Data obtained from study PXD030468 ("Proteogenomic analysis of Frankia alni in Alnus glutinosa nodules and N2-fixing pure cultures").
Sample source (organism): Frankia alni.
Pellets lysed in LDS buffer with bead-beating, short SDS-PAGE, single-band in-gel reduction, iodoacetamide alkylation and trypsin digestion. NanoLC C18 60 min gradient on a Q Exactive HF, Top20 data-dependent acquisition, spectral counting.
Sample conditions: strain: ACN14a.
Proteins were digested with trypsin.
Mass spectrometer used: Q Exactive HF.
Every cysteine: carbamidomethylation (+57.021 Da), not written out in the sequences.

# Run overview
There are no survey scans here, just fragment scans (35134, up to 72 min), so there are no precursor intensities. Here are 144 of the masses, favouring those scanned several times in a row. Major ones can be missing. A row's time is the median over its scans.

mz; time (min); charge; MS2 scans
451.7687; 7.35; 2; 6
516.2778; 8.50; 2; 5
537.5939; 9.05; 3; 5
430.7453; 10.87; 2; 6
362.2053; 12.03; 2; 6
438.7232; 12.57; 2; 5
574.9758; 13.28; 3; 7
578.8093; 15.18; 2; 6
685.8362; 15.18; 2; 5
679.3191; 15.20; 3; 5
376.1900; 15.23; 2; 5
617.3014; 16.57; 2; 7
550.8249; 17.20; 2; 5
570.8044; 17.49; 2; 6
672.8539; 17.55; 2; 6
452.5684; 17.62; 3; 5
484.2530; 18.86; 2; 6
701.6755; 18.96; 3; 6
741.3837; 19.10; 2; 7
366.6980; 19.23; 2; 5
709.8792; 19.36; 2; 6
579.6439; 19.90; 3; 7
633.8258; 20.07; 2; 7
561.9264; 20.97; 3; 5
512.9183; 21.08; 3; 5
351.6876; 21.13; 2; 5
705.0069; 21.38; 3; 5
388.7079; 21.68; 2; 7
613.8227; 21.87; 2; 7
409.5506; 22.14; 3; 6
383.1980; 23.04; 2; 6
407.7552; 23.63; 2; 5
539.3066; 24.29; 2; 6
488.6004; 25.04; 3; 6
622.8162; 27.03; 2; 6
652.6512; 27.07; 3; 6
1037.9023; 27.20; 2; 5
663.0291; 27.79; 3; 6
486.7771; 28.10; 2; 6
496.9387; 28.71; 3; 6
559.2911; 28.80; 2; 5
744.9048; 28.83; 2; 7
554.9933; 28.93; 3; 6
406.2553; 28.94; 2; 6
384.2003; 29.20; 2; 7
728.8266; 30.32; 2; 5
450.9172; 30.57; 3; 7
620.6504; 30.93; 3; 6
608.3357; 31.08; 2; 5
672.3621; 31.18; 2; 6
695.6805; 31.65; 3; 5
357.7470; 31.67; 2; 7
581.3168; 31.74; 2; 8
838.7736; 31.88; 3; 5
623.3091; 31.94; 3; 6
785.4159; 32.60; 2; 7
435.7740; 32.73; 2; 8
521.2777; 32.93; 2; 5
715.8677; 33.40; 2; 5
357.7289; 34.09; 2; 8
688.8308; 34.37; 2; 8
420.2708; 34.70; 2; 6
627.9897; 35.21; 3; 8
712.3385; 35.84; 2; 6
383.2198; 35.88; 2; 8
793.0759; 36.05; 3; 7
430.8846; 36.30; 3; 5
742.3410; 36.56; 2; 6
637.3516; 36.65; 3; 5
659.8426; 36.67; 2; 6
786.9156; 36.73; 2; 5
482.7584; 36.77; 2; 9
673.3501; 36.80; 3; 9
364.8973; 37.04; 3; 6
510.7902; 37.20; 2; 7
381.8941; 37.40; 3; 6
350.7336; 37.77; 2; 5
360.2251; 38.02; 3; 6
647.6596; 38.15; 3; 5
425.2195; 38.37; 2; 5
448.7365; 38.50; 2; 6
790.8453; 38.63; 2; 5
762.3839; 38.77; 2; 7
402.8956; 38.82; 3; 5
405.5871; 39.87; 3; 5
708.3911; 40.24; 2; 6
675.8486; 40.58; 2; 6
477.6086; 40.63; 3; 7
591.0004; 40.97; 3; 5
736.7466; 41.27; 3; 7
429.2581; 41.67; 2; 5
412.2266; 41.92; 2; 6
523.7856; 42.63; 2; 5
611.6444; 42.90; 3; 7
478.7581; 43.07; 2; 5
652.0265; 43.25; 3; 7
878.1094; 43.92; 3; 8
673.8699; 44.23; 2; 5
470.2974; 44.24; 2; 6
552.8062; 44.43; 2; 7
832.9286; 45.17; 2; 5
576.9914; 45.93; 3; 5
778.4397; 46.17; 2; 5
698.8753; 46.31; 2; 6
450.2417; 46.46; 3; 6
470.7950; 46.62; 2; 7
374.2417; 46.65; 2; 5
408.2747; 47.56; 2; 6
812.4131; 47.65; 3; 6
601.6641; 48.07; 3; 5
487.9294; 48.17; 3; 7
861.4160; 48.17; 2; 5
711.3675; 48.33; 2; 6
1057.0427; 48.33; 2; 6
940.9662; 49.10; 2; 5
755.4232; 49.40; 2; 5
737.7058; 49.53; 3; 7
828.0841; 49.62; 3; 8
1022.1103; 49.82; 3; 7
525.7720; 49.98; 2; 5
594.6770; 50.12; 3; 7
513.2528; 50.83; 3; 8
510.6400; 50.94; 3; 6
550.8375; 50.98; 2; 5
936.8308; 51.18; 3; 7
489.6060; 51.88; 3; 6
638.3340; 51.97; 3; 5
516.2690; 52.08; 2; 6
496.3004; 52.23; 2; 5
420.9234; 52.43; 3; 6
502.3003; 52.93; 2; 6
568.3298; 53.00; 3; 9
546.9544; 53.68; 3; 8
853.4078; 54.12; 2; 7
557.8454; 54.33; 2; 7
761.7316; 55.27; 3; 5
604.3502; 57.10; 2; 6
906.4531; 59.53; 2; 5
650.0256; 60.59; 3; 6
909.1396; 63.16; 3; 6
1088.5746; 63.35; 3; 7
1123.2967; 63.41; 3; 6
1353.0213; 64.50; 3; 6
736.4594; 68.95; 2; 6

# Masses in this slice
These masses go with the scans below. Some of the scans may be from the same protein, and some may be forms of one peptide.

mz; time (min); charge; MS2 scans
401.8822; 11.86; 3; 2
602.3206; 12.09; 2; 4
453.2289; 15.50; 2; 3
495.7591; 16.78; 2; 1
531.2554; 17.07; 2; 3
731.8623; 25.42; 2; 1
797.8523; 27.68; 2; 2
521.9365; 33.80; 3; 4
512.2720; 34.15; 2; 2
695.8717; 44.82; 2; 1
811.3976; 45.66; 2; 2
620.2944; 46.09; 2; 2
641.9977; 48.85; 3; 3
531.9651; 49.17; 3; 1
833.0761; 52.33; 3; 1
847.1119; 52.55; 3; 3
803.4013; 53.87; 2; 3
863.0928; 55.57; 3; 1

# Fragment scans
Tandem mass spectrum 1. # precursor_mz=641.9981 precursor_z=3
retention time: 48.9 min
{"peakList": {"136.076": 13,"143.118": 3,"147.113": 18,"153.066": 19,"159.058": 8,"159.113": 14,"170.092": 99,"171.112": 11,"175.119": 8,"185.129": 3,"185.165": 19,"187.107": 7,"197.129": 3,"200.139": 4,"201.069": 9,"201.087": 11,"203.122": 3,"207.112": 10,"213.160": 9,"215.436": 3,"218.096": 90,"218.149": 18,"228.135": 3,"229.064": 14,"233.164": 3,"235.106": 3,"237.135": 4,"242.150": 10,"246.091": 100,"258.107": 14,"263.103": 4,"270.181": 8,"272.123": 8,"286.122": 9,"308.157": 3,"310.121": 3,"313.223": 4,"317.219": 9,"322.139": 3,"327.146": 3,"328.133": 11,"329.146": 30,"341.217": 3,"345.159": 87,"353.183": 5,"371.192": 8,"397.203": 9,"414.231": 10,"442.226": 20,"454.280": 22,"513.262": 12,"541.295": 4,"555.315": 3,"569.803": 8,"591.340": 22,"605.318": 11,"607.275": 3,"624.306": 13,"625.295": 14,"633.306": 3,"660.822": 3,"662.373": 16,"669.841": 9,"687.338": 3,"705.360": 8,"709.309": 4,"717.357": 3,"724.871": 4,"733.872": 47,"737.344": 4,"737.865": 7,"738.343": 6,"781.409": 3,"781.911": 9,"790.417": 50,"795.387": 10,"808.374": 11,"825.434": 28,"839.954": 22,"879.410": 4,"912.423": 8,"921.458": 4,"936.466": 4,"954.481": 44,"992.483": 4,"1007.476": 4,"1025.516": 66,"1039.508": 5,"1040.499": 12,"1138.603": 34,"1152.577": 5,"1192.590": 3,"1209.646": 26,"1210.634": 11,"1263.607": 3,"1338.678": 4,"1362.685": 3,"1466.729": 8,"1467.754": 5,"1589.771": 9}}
Plausible peptides:
  NMVLGAEALAEYAHHVAK - 0.99
Source protein: Fructose-bisphosphate aldolase (fbaA, Q0RBA8)
Ion assignments:
mz,ion
246.091,b2
218.096,a2
345.159,b3
1025.516,y9
790.417,y15^2+
733.872,y14^2+
954.481,y8
1138.603,y10
329.146,GAEA internal
825.434,y7
1209.646,y11
591.340,y5
454.280,y4
839.954,y16^2+
185.165,VL-28 internal
218.149,y2
147.113,y1
662.373,y6
229.064,b2-17
258.107,GAE internal
159.113,y3^2+
136.076,Y immonium
513.262,y9^2+
328.133,b3-17
605.318,y11^2+
171.112,LG internal
201.087,AE internal
242.150,LGA internal
207.112,YA-28 internal
795.387,b15-18^2+
213.160,VL internal
669.841,y12^2+
317.219,y3
781.911,y15-17^2+
1589.771,b15-18
371.192,LGAE internal
272.123,AEA internal
1466.729,y14
705.360,y13^2+
569.803,y10^2+
270.181,VLG internal
200.139,y2-18
936.466,y8-18
237.135,HV internal
1338.678,y12
724.871,y14-18^2+
781.409,y15-18^2+
235.106,YA internal
185.129,AL internal
341.217,VLGA internal
327.146,b3-18
143.118,LG-28 internal

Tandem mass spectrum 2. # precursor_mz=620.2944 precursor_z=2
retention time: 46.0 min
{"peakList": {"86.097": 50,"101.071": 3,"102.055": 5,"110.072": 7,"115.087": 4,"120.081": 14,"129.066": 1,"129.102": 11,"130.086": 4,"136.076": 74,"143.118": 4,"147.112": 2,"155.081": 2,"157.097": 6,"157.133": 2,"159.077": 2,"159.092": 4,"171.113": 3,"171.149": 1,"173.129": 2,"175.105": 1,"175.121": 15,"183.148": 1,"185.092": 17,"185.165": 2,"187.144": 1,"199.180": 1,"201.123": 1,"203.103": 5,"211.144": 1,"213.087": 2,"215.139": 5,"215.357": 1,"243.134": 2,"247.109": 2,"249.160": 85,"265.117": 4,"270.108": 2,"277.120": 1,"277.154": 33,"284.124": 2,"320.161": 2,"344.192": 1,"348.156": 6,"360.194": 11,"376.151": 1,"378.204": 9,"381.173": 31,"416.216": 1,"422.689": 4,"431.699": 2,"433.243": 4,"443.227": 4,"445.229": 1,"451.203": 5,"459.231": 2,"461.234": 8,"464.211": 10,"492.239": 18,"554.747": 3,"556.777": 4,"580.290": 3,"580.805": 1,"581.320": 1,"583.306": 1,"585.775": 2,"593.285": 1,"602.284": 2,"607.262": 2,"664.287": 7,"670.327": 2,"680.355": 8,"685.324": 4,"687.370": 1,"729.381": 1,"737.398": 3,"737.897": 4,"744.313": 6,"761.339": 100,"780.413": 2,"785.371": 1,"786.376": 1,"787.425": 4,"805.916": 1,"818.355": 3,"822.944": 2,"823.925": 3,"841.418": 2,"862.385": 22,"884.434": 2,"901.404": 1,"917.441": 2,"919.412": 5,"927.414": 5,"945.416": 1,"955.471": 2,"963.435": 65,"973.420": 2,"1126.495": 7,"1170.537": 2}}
Plausible peptides:
  LYTTPGDMWR - 0.99
Source protein: Fructose-bisphosphate aldolase (fbaA, Q0RBA8)
Ion assignments:
mz,ion
761.339,y6
249.160,a2
136.076,Y immonium
963.435,y8
86.097,L/I immonium
277.154,b2
381.173,y6^2+
862.385,y7
492.239,y3
185.092,TT-18 internal
175.121,y1
360.194,b3-18
378.204,b3
461.234,b4-18
1126.495,y9
664.287,y5
744.313,y6-17
203.103,TT internal
159.092,W immonium
265.117,YT internal
422.689,y7-18^2+
554.747,y9-18^2+
431.699,y7^2+
607.262,y4
247.109,YT-18 internal
270.108,PGD internal
155.081,PG internal
945.416,y8-18

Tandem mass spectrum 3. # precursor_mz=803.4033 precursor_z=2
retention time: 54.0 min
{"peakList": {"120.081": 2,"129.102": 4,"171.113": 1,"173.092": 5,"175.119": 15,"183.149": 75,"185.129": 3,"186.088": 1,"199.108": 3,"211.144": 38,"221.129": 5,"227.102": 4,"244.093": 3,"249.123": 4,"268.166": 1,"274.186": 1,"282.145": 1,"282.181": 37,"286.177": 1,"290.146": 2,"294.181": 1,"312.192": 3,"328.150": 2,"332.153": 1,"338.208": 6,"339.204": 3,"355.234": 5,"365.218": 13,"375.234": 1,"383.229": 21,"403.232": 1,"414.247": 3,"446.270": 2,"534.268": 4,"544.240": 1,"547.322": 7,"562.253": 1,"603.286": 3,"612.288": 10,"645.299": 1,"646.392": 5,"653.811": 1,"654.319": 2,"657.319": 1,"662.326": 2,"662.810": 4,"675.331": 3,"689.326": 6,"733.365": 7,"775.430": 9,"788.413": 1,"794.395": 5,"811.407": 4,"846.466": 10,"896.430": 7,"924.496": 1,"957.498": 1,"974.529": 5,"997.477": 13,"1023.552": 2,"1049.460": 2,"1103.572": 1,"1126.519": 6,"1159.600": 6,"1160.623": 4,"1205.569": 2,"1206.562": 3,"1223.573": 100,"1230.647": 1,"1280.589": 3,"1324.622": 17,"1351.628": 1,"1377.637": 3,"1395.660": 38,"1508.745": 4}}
Plausible peptides:
  PIATPETYAQMLDR - 0.99
Source protein: Fructose-bisphosphate aldolase (fbaA, Q0RBA8)
Ion assignments:
mz,ion
1223.573,y10
183.149,a2
211.144,b2
1395.660,y12
282.181,b3
383.229,b4
1324.622,y11
175.119,y1
365.218,b4-18
997.477,y8
612.288,y10^2+
896.430,y7
733.365,y6
1126.519,y9
689.326,y12-18^2+
173.092,AT internal
355.234,a4
794.395,parent-18^2+
227.102,PE internal
662.810,y11^2+
1508.745,y13
534.268,y4
199.108,TP internal
1377.637,y12-18
185.129,IA internal
603.286,y10-18^2+
662.326,y5
328.150,TPE internal
1205.569,y10-18
290.146,y2
403.232,y3
562.253,PETYA internal
653.811,y11-18^2+
171.113,TP-28 internal
268.166,IAT-18 internal
645.299,y5-17
286.177,IAT internal
Looks chimeric with: TFTTELLAGDQAGQQAEVTATVR, charge 3, m/z 803.07; its peaks: b2 249.123, y2 274.186, y3 375.234, y4 446.270, y5 547.322, y6 646.392, y7 775.430, y8 846.466, y9 974.529, y11 1159.600, y12 1230.647

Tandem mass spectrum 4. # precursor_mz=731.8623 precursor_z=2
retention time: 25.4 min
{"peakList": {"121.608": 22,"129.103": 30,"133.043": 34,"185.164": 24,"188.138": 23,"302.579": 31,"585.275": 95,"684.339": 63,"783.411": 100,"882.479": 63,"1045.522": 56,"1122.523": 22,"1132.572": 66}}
Plausible peptides:
  LGCSYVVVGHSER - 0.99
Source protein: Triosephosphate isomerase (tpiA, Q0RH07)
Ion assignments:
mz,ion
783.411,y7
585.275,y5
1132.572,y10
882.479,y8
684.339,y6
133.043,C(cam) immonium

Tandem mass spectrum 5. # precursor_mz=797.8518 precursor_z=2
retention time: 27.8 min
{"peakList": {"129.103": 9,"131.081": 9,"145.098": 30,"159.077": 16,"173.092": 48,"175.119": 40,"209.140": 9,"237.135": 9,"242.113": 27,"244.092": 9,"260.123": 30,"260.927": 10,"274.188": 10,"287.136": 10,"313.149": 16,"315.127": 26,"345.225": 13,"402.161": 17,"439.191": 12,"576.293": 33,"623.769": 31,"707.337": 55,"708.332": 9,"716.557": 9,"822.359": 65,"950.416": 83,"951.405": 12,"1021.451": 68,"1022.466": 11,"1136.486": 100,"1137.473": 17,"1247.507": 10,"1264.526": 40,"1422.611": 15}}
Plausible peptides:
  TASAQDAQDMCAAVR - 0.99
Source protein: Triosephosphate isomerase (tpiA, Q0RH07)
Ion assignments:
mz,ion
1136.486,y10
950.416,y8
1021.451,y9
822.359,y7
707.337,y6
173.092,b2
175.119,y1
1264.526,y11
576.293,y5
623.769,y11-18^2+
260.123,b3
145.098,a2
242.113,b3-18
315.127,AQD internal
402.161,SAQD internal
159.077,AS internal
313.149,b4-18
1422.611,y13
345.225,y3
1247.507,y11-17
274.188,y2
287.136,SAQ internal
244.092,QD internal
131.081,AS-28 internal

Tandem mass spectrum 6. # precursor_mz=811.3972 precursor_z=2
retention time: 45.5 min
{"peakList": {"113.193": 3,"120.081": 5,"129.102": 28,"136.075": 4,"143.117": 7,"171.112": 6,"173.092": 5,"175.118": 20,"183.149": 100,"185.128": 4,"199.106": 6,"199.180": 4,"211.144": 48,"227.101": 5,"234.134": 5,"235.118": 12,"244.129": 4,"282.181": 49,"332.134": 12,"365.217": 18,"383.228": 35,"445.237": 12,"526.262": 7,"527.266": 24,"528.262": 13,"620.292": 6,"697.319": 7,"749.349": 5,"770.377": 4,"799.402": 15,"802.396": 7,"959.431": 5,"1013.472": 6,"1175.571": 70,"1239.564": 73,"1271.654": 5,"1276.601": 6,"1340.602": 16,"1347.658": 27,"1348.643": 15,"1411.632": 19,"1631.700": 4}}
Against scan 3, the neutral mass is about 15.99 Da heavier. Shared peaks include scan 3's b2, b3, b4 and y1. Shifted by that mass, divided by the ion's charge: scan 3's y6 to 749.349, y8 to 1013.472, y10 to 1239.564, y10^2+ to 620.292, y11 to 1340.602.
Plausible peptides:
  PIATPETYAQM[Oxidation]LDR - 0.90
Source protein: Fructose-bisphosphate aldolase (fbaA, Q0RBA8)
Ion assignments:
mz,ion
183.149,a2
1239.564,y10
1175.571,y10-64
282.181,b3
211.144,b2
383.228,b4
1347.658,y12-64
175.118,y1
1411.632,y12
365.217,b4-18
1340.602,y11
802.396,parent-18^2+
697.319,y12-18^2+
171.112,TP-28 internal
1013.472,y8
620.292,y10^2+
199.106,TP internal
227.101,PE internal
749.349,y6
173.092,AT internal
136.075,Y immonium
185.128,IA internal

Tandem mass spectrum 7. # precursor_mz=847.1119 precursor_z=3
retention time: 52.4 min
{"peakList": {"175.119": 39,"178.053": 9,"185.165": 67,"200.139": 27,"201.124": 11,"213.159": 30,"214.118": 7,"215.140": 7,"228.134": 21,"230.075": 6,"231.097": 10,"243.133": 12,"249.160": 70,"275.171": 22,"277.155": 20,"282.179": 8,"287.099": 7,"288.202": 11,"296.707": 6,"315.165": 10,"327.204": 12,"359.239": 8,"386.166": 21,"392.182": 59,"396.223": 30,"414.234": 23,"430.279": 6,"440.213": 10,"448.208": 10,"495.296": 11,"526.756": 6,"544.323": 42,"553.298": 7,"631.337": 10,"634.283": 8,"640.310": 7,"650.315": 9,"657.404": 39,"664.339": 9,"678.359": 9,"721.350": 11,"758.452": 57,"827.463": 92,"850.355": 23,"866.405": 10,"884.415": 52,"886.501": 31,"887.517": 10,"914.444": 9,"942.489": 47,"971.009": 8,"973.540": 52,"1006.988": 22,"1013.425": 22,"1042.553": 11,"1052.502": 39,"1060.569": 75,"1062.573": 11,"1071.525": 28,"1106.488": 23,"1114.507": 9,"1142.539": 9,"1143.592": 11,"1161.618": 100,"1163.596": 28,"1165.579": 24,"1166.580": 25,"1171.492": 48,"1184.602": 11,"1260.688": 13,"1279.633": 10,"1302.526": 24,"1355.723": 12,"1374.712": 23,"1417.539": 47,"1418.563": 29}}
Plausible peptides:
  AKSESFAYPAINVTSSQTLNAALR - 0.99
Source protein: Fructose-bisphosphate aldolase (fbaA, Q0RBA8)
Ion assignments:
mz,ion
1161.618,y11
1060.569,y10
758.452,y7
973.540,y9
884.415,b8
544.323,y5
1052.502,b10
175.119,y1
657.404,y6
886.501,y8
396.223,PAIN internal
200.139,b2
1166.580,b11 isotope
1165.579,b11
1374.712,y13
228.134,IN internal
1260.688,y12
327.204,INV internal
1143.592,y11-18
1042.553,y10-18
201.124,VT internal
288.202,y2
721.350,b7
1062.573,y20^2+
315.165,NVT internal
1279.633,b12
866.405,b8-18
650.315,b6
282.179,PAI internal
359.239,y3
215.140,TL internal
214.118,NV internal
640.310,b12^2+
430.279,y4
526.756,b10^2+

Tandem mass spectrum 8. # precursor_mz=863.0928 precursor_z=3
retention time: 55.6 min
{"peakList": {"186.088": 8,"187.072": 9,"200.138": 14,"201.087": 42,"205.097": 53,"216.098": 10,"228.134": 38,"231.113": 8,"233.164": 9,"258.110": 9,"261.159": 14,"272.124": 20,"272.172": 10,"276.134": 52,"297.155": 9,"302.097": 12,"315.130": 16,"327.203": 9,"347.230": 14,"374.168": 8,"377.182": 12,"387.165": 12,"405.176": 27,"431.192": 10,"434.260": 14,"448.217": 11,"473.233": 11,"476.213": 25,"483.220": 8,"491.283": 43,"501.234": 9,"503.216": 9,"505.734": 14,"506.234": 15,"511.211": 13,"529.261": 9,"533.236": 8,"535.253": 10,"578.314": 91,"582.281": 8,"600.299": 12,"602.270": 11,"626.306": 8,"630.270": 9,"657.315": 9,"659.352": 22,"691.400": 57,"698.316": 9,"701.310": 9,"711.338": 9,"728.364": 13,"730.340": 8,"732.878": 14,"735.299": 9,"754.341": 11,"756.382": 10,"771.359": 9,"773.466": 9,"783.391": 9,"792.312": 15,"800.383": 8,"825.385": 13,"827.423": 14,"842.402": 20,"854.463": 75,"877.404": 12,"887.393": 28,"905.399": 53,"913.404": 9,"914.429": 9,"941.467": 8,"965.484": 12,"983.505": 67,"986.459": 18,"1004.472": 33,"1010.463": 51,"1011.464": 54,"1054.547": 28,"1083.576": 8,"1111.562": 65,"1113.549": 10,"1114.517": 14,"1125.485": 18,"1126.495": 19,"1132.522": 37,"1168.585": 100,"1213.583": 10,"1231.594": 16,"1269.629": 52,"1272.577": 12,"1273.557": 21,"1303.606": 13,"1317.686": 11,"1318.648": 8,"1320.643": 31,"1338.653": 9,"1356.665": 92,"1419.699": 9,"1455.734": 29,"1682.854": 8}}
Plausible peptides:
  GFAEAGSDGIVQVSTGGAEYLSGSTVK - 0.99
Source protein: Fructose-bisphosphate aldolase (fbaA, Q0RBA8)
Ion assignments:
mz,ion
1168.585,y12
1356.665,y14
578.314,y6
854.463,y8
983.505,y9
1111.562,y11
691.400,y7
205.097,b2
905.399,b10
276.134,b3
1269.629,y13
491.283,y5
201.087,AE internal
228.134,VQ internal
1132.522,b12
1004.472,b11
1455.734,y15
1054.547,y10
887.393,b10-18
405.176,b4
476.213,b5
272.124,AEA internal
986.459,b11-18
1231.594,b13
315.130,GGAE internal
792.312,b9
434.260,y4
1114.517,b12-18
347.230,y3
200.138,VQ-28 internal
728.364,y15^2+
377.182,a4
387.165,b4-18
965.484,y9-18
877.404,a10
448.217,a5
216.098,AGS internal
1213.583,b13-18
1338.653,y14-18
783.391,y16-18^2+
327.203,VQV internal
258.110,EAG internal
735.299,b8
1682.854,y17
626.306,y13-18^2+
186.088,GGA internal
533.236,b6
Looks chimeric with: QANEASGLAVDGEAFDPSQYGMEAK, charge 3, m/z 862.39; its peaks: y5 535.253, y6 698.316, b8 771.359, b9 842.402, y8 913.404, b10 941.467, y9 1010.463, y10 1125.485

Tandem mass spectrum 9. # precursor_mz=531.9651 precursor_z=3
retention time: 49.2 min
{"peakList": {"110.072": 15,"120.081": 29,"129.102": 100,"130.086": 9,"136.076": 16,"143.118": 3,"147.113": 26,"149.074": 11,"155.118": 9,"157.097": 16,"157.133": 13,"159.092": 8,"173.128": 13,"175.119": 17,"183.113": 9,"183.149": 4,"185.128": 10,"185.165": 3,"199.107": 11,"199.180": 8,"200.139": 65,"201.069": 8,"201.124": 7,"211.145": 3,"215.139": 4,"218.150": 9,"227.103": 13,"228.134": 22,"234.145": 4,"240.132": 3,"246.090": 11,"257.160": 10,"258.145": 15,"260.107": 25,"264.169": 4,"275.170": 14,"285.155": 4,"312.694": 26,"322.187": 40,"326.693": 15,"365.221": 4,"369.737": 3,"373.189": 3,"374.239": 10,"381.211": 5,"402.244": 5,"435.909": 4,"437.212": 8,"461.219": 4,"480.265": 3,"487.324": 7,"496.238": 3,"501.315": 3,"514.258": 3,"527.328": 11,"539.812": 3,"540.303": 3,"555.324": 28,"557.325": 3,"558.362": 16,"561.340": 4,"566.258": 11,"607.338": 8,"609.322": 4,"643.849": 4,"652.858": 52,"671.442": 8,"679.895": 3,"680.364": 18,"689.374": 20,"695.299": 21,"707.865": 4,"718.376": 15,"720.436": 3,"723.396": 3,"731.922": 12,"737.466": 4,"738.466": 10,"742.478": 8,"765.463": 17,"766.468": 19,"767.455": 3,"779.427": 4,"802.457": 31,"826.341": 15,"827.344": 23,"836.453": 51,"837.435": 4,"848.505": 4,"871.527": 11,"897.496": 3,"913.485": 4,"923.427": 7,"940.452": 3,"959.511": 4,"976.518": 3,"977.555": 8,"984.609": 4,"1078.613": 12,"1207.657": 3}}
Plausible peptides:
  MNLNHLEAIALVQK - 0.90
Source protein: Triosephosphate isomerase (tpiA, Q0RH07)
Ion assignments:
mz,ion
129.102,y1-18
147.113,y1
558.362,y5
110.072,H immonium
258.145,y2-17
275.170,y2
731.922,y13^2+
246.090,b2
871.527,y8
257.160,y2-18
374.239,y3
130.086,y1-17
742.478,y7
671.442,y6
487.324,y4
923.427,b8
561.340,y10^2+
984.609,y9

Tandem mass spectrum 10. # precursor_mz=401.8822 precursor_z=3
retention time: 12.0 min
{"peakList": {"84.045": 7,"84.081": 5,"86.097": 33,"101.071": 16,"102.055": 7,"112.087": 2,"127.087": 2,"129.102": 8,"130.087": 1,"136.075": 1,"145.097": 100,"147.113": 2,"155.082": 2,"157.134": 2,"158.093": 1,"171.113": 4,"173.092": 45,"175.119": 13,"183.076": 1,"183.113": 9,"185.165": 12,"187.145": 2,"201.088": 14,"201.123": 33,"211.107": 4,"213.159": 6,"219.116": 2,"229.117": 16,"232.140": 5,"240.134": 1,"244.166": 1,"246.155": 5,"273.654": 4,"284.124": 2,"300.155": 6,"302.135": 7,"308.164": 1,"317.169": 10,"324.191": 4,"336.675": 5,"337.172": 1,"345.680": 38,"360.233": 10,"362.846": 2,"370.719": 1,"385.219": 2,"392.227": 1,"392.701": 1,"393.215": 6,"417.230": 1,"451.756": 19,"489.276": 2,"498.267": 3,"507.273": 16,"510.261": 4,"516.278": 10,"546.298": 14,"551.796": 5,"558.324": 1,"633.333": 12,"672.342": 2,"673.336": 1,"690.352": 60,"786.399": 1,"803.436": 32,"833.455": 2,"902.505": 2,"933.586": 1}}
Plausible peptides:
  TAEVLGSGEKGR - 0.99
Source protein: Fructose-bisphosphate aldolase (fbaA, Q0RBA8)
Ion assignments:
mz,ion
145.097,a2
690.352,y7
173.092,b2
345.680,y7^2+
201.123,EV-28 internal
86.097,L/I immonium
803.436,y8
451.756,y9^2+
229.117,EV internal
507.273,y10-18^2+
546.298,y5
201.088,AE internal
175.119,y1
185.165,VL-28 internal
633.333,y6
360.233,y3
317.169,y6^2+
516.278,y10^2+
102.055,E immonium
84.045,E-18 immonium
302.135,b3
393.215,y8-18^2+
300.155,AEV internal
213.159,VL internal
232.140,y2
551.796,y11^2+
84.081,K-17 immonium
336.675,y7-18^2+
171.113,LG internal
211.107,EV-18 internal
273.654,y5^2+
155.082,b2-18
489.276,y4
902.505,y9
284.124,b3-18
112.087,R-17 immonium
672.342,y7-18
158.093,y1-17
308.164,y6-18^2+
183.076,AE-18 internal

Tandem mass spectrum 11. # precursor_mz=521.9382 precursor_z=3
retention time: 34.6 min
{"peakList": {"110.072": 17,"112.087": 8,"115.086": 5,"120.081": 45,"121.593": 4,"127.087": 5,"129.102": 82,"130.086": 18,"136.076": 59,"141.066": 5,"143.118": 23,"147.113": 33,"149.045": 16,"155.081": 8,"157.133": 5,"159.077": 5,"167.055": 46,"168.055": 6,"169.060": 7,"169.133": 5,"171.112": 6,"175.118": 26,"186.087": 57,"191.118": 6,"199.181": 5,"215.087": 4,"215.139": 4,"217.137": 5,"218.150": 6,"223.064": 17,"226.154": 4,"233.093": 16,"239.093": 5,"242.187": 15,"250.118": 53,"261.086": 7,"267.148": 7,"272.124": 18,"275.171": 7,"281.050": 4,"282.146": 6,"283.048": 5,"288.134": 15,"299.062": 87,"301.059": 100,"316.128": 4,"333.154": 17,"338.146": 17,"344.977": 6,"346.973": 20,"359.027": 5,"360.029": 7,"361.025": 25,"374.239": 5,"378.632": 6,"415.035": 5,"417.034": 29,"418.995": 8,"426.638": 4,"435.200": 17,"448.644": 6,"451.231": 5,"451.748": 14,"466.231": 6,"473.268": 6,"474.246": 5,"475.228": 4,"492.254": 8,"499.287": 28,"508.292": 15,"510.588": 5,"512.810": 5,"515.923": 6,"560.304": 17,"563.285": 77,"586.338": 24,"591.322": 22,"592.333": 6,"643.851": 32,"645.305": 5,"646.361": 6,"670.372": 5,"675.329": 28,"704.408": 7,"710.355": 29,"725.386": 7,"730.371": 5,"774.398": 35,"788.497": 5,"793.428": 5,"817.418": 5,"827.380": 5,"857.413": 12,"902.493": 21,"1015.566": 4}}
Plausible peptides:
  NYDGVLKVDGEVGAK - 0.99
Source protein: Fructose-bisphosphate aldolase (fbaA, Q0RBA8)
Ion assignments:
mz,ion
129.102,y1-18
136.076,Y immonium
250.118,a2
774.398,y8
147.113,y1
643.851,y13^2+
499.287,y10-18^2+
675.329,y7
586.338,y12^2+
902.493,y9
272.124,DGV internal
130.086,y1-17
560.304,y6
508.292,y10^2+
451.748,y9^2+
275.171,y3
725.386,y14^2+
261.086,b2-17
218.150,y2
374.239,y4

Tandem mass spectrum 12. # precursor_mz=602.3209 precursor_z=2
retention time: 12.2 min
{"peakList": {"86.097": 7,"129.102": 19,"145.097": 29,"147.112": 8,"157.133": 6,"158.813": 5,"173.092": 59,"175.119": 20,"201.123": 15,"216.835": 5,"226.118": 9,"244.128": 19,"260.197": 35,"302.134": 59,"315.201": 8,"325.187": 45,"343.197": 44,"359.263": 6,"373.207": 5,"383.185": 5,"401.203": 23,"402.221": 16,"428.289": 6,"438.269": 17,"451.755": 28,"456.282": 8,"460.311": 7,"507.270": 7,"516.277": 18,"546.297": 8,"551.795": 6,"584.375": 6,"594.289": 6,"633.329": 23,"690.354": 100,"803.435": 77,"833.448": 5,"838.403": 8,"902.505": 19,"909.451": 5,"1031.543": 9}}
The same neutral mass as scan 10, at another charge and at about the same time. Shared peaks include that scan's y5, y6, y7, y8, y9, y9^2+, y10^2+ and y11^2+.
Plausible peptides:
  TAEVLGSGEKGR - 0.99
Source protein: Fructose-bisphosphate aldolase (fbaA, Q0RBA8)
Ion assignments:
mz,ion
690.354,y7
803.435,y8
302.134,b3
173.092,b2
145.097,a2
451.755,y9^2+
633.329,y6
401.203,b4
175.119,y1
902.505,y9
516.277,y10^2+
402.221,y8^2+
1031.543,y10
546.297,y5
507.270,y10-18^2+
86.097,L/I immonium
551.795,y11^2+
373.207,a4

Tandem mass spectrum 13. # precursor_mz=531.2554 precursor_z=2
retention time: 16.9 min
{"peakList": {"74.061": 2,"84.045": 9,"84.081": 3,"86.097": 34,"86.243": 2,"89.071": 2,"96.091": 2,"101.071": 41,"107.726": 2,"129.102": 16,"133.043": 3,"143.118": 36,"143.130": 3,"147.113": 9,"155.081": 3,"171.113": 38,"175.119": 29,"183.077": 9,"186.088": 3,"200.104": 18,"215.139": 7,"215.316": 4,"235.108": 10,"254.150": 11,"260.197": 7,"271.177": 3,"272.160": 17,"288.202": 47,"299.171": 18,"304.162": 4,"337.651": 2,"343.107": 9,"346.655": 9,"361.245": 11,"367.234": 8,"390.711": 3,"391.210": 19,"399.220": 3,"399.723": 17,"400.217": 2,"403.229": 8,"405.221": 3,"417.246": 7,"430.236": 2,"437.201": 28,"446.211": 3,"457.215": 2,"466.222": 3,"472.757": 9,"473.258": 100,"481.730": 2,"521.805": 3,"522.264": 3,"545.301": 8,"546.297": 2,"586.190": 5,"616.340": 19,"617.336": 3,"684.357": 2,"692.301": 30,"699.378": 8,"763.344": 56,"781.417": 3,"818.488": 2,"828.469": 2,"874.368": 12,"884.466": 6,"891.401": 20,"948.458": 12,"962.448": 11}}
Plausible peptides:
  VAQACEDLR - 0.99
Source protein: Fructose-bisphosphate aldolase (fbaA, Q0RBA8)
Ion assignments:
mz,ion
763.344,y6
288.202,y2
101.071,Q immonium
171.113,b2
143.118,a2
86.097,L/I immonium
692.301,y5
175.119,y1
437.201,y7-18^2+
891.401,y7
299.171,b3
200.104,AQ internal
874.368,y7-17
962.448,y8
84.045,E-18 immonium
346.655,y5^2+
403.229,y3
271.177,a3
133.043,C(cam) immonium
446.211,y7^2+
337.651,y5-18^2+
481.730,y8^2+

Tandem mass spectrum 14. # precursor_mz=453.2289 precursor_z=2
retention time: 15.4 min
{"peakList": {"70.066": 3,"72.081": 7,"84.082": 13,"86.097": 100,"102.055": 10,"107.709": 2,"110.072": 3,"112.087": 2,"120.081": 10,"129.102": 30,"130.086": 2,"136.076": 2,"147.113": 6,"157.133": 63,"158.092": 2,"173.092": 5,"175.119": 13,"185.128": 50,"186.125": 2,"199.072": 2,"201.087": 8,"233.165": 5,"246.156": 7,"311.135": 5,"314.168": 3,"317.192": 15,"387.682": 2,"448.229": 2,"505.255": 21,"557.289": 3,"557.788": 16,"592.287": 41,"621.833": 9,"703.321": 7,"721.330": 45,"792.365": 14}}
Plausible peptides:
  LAESGMAAR - 0.99
Source protein: Fructose-bisphosphate aldolase (fbaA, Q0RBA8)
Ion assignments:
mz,ion
86.097,L/I immonium
157.133,a2
185.128,b2
721.330,y7
592.287,y6
505.255,y5
317.192,y3
792.365,y8
175.119,y1
102.055,E immonium
201.087,AE internal
246.156,y2
703.321,y7-18
173.092,AE-28 internal
314.168,b3
158.092,y1-17
448.229,y4
387.682,y8-18^2+
112.087,R-17 immonium

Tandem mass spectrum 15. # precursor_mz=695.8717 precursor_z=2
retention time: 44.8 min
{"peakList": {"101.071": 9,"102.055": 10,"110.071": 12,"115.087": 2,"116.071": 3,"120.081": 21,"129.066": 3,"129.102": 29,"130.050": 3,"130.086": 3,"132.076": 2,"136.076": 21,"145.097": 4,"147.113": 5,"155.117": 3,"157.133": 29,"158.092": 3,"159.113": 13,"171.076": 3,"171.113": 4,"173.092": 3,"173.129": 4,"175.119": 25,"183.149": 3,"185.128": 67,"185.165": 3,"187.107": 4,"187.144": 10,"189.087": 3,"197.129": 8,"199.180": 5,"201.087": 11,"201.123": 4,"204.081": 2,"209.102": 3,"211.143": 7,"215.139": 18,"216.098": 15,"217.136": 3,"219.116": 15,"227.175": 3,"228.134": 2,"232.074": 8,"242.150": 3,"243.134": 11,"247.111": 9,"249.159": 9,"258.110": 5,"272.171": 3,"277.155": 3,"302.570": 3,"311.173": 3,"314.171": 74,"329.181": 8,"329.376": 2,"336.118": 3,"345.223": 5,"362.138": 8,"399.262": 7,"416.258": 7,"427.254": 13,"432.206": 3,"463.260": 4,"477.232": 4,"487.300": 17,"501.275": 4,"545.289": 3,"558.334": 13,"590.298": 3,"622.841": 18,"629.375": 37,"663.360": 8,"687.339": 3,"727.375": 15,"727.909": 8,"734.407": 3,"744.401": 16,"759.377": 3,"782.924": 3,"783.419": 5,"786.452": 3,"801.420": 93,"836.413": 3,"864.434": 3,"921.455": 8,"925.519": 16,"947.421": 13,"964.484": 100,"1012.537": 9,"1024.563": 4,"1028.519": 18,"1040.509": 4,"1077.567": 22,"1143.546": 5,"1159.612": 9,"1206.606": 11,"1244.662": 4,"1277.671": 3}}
Plausible peptides:
  LAELYGDAAAAGIR - 0.99
Source protein: Triosephosphate isomerase (tpiA, Q0RH07)
Ion assignments:
mz,ion
964.484,y10
801.420,y9
314.171,b3
185.128,b2
629.375,y7
157.133,a2
175.119,y1
1077.567,y11
136.076,Y immonium
215.139,EL-28 internal
487.300,y5
744.401,y8
727.375,y8-17
427.254,b4
558.334,y6
1206.606,y12
201.087,AE internal
243.134,EL internal
102.055,E immonium
249.159,LY-28 internal
101.071,AG-28 internal
416.258,y4
399.262,a4
258.110,DAA internal
783.419,y9-18
345.223,y3
171.113,GI internal
477.232,AELY internal
242.150,AGI internal
277.155,LY internal
129.066,AG internal
173.092,AE-28 internal
158.092,y1-17
336.118,YGD internal

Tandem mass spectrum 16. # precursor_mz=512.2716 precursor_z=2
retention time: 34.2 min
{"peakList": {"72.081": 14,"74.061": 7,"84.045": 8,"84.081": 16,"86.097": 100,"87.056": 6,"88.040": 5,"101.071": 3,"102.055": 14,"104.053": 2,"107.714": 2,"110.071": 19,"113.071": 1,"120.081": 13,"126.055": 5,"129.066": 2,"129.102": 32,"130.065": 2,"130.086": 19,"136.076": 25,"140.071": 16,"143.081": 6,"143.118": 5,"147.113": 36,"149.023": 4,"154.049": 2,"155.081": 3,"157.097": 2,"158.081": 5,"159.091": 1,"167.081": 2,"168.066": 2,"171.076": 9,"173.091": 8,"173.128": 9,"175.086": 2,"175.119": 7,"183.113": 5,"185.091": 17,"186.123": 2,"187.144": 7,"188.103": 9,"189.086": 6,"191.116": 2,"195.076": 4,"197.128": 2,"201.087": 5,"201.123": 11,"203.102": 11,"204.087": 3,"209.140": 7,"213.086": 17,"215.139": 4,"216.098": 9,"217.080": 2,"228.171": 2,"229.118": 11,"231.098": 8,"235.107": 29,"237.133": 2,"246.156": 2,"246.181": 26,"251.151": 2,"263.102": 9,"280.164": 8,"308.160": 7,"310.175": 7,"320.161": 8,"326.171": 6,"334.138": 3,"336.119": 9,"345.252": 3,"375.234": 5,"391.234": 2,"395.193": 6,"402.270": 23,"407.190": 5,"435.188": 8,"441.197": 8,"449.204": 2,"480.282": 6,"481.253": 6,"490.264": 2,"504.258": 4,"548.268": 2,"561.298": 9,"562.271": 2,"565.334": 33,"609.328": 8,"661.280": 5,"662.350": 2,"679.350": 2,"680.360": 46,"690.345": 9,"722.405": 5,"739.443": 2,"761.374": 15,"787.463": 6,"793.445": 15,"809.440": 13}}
Plausible peptides:
  ETLDYGVVK - 0.99
Source protein: Fructose-bisphosphate aldolase (fbaA, Q0RBA8)
Ion assignments:
mz,ion
86.097,L/I immonium
680.360,y6
147.113,y1
565.334,y5
129.102,y1-18
246.181,y2
136.076,Y immonium
402.270,y4
130.086,y1-17
213.086,b2-18
84.081,K-17 immonium
793.445,y7
102.055,a1
72.081,V immonium
201.123,LD-28 internal
203.102,a2
229.118,LD internal
336.119,DYG internal
441.197,b4-18
84.045,E-18 immonium
435.188,DYGV internal
320.161,YGV internal
231.098,b2
187.144,TL-28 internal
74.061,T immonium
326.171,b3-18
88.040,D immonium
661.280,b6-18
215.139,TL internal
345.252,y3
228.171,y2-18
157.097,GV internal
449.204,LDYG internal
662.350,y6-18
197.128,TL-18 internal

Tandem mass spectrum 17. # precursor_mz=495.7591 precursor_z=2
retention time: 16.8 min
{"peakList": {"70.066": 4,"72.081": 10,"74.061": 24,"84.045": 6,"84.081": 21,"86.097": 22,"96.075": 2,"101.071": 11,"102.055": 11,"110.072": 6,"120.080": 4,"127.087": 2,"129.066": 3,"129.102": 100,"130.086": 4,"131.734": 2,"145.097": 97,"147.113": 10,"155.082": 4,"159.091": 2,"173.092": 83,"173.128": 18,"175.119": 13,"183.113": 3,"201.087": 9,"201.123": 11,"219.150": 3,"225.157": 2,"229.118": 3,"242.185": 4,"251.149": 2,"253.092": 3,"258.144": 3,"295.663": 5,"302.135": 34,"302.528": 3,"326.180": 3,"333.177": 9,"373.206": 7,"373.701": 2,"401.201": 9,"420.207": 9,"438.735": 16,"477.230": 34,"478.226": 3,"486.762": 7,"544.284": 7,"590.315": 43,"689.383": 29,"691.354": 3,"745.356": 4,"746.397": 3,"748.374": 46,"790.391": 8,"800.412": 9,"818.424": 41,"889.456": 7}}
Against scan 10, this peptide measures about 213.12 Da lighter. Shared peaks include that scan's b2 and b3. Moved by the same mass: that scan's y3 to 147.113 (y1 here), y5 to 333.177 (y3 here), y6 to 420.207 (y4 here), y7 to 477.230 (y5 here), y8 to 590.315 (y6 here).
Plausible peptides:
  TAEVLGSGEK - 0.99
Source protein: Fructose-bisphosphate aldolase (fbaA, Q0RBA8)
Ion assignments:
mz,ion
129.102,y1-18
145.097,a2
173.092,b2
590.315,y6
818.424,y8
477.230,y5
302.135,b3
689.383,y7
74.061,a1
86.097,L/I immonium
84.081,K-17 immonium
201.123,EV-28 internal
102.055,E immonium
72.081,V immonium
147.113,y1
401.201,b4
420.207,y4
201.087,AE internal
800.412,y8-18
333.177,y3
373.206,a4
889.456,y9
84.045,E-18 immonium
295.663,y6^2+
130.086,y1-17
155.082,b2-18
258.144,y2-18
229.118,EV internal

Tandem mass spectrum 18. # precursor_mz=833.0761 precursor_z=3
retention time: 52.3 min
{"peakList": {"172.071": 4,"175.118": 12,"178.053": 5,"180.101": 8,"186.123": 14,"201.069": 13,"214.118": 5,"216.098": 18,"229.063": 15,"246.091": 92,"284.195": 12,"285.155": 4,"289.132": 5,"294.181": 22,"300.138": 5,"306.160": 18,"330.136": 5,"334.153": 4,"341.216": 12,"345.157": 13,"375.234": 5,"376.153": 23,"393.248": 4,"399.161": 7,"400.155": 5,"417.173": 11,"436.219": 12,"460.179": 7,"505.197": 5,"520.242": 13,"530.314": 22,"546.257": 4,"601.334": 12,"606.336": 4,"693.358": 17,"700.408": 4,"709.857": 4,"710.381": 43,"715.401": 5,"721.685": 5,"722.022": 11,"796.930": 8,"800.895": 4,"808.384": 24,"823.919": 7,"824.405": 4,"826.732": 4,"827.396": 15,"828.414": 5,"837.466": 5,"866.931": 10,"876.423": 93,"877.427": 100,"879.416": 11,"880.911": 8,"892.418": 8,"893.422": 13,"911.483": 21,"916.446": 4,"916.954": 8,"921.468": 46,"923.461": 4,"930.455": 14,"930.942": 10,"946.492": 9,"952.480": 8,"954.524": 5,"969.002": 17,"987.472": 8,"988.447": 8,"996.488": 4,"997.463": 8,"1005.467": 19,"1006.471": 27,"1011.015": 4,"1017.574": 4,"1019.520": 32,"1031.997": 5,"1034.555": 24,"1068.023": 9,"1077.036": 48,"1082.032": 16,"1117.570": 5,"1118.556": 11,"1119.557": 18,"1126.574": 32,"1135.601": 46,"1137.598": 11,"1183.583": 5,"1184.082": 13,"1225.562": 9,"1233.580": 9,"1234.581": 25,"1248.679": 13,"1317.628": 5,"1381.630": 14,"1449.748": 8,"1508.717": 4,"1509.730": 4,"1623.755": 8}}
Plausible peptides:
  MNVDTDTQYAFTRPIVDHVFK - 0.99
Source protein: Fructose-bisphosphate aldolase (fbaA, Q0RBA8)
Ion assignments:
mz,ion
877.427,b15^2+
246.091,b2
1077.036,y18^2+
1126.574,y19^2+
1019.520,y17^2+
294.181,y2
530.314,y4
911.483,y15^2+
969.002,y16^2+
827.396,parent-17^3+
229.063,b2-17
1184.082,y20^2+ isotope
345.157,b3
1068.023,y18-18^2+
796.930,y13^2+
460.179,b4
954.524,y8
1183.583,y20^2+
1117.570,y19-18^2+
715.401,y12^2+
393.248,y3
1011.015,y17-17^2+
606.336,y10^2+

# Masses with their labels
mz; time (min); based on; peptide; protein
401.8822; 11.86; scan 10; TAEVLGSGEKGR; fbaA
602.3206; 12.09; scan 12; TAEVLGSGEKGR; fbaA
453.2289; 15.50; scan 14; LAESGMAAR; fbaA
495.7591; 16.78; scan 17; TAEVLGSGEK; fbaA
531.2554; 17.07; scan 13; VAQACEDLR; fbaA
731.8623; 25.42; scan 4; LGCSYVVVGHSER; tpiA
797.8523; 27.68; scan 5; TASAQDAQDMCAAVR; tpiA
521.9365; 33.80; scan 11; NYDGVLKVDGEVGAK; fbaA
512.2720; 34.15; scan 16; ETLDYGVVK; fbaA
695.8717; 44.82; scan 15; LAELYGDAAAAGIR; tpiA
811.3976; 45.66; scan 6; PIATPETYAQM[Oxidation]LDR; fbaA
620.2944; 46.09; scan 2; LYTTPGDMWR; fbaA
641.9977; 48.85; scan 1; NMVLGAEALAEYAHHVAK; fbaA
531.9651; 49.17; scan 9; MNLNHLEAIALVQK; tpiA
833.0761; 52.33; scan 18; MNVDTDTQYAFTRPIVDHVFK; fbaA
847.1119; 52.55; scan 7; AKSESFAYPAINVTSSQTLNAALR; fbaA
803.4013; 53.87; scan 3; PIATPETYAQMLDR; fbaA
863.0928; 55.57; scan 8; GFAEAGSDGIVQVSTGGAEYLSGSTVK; fbaA

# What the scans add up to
- Scans 1, 2, 3, 6, 7, 8, 10, 11, 12, 13, 14, 16, 17 and 18: 12 peptides of Fructose-bisphosphate aldolase (fbaA, Q0RBA8). These scans cover residues 2-84, 180-201, 264-308 and 319-336 of its 345 residues.
- Scans 4, 5, 9 and 15: 4 peptides of Triosephosphate isomerase (tpiA, Q0RH07). These scans cover residues 39-52, 117-129, 208-222 and 225-238 of its 284 residues.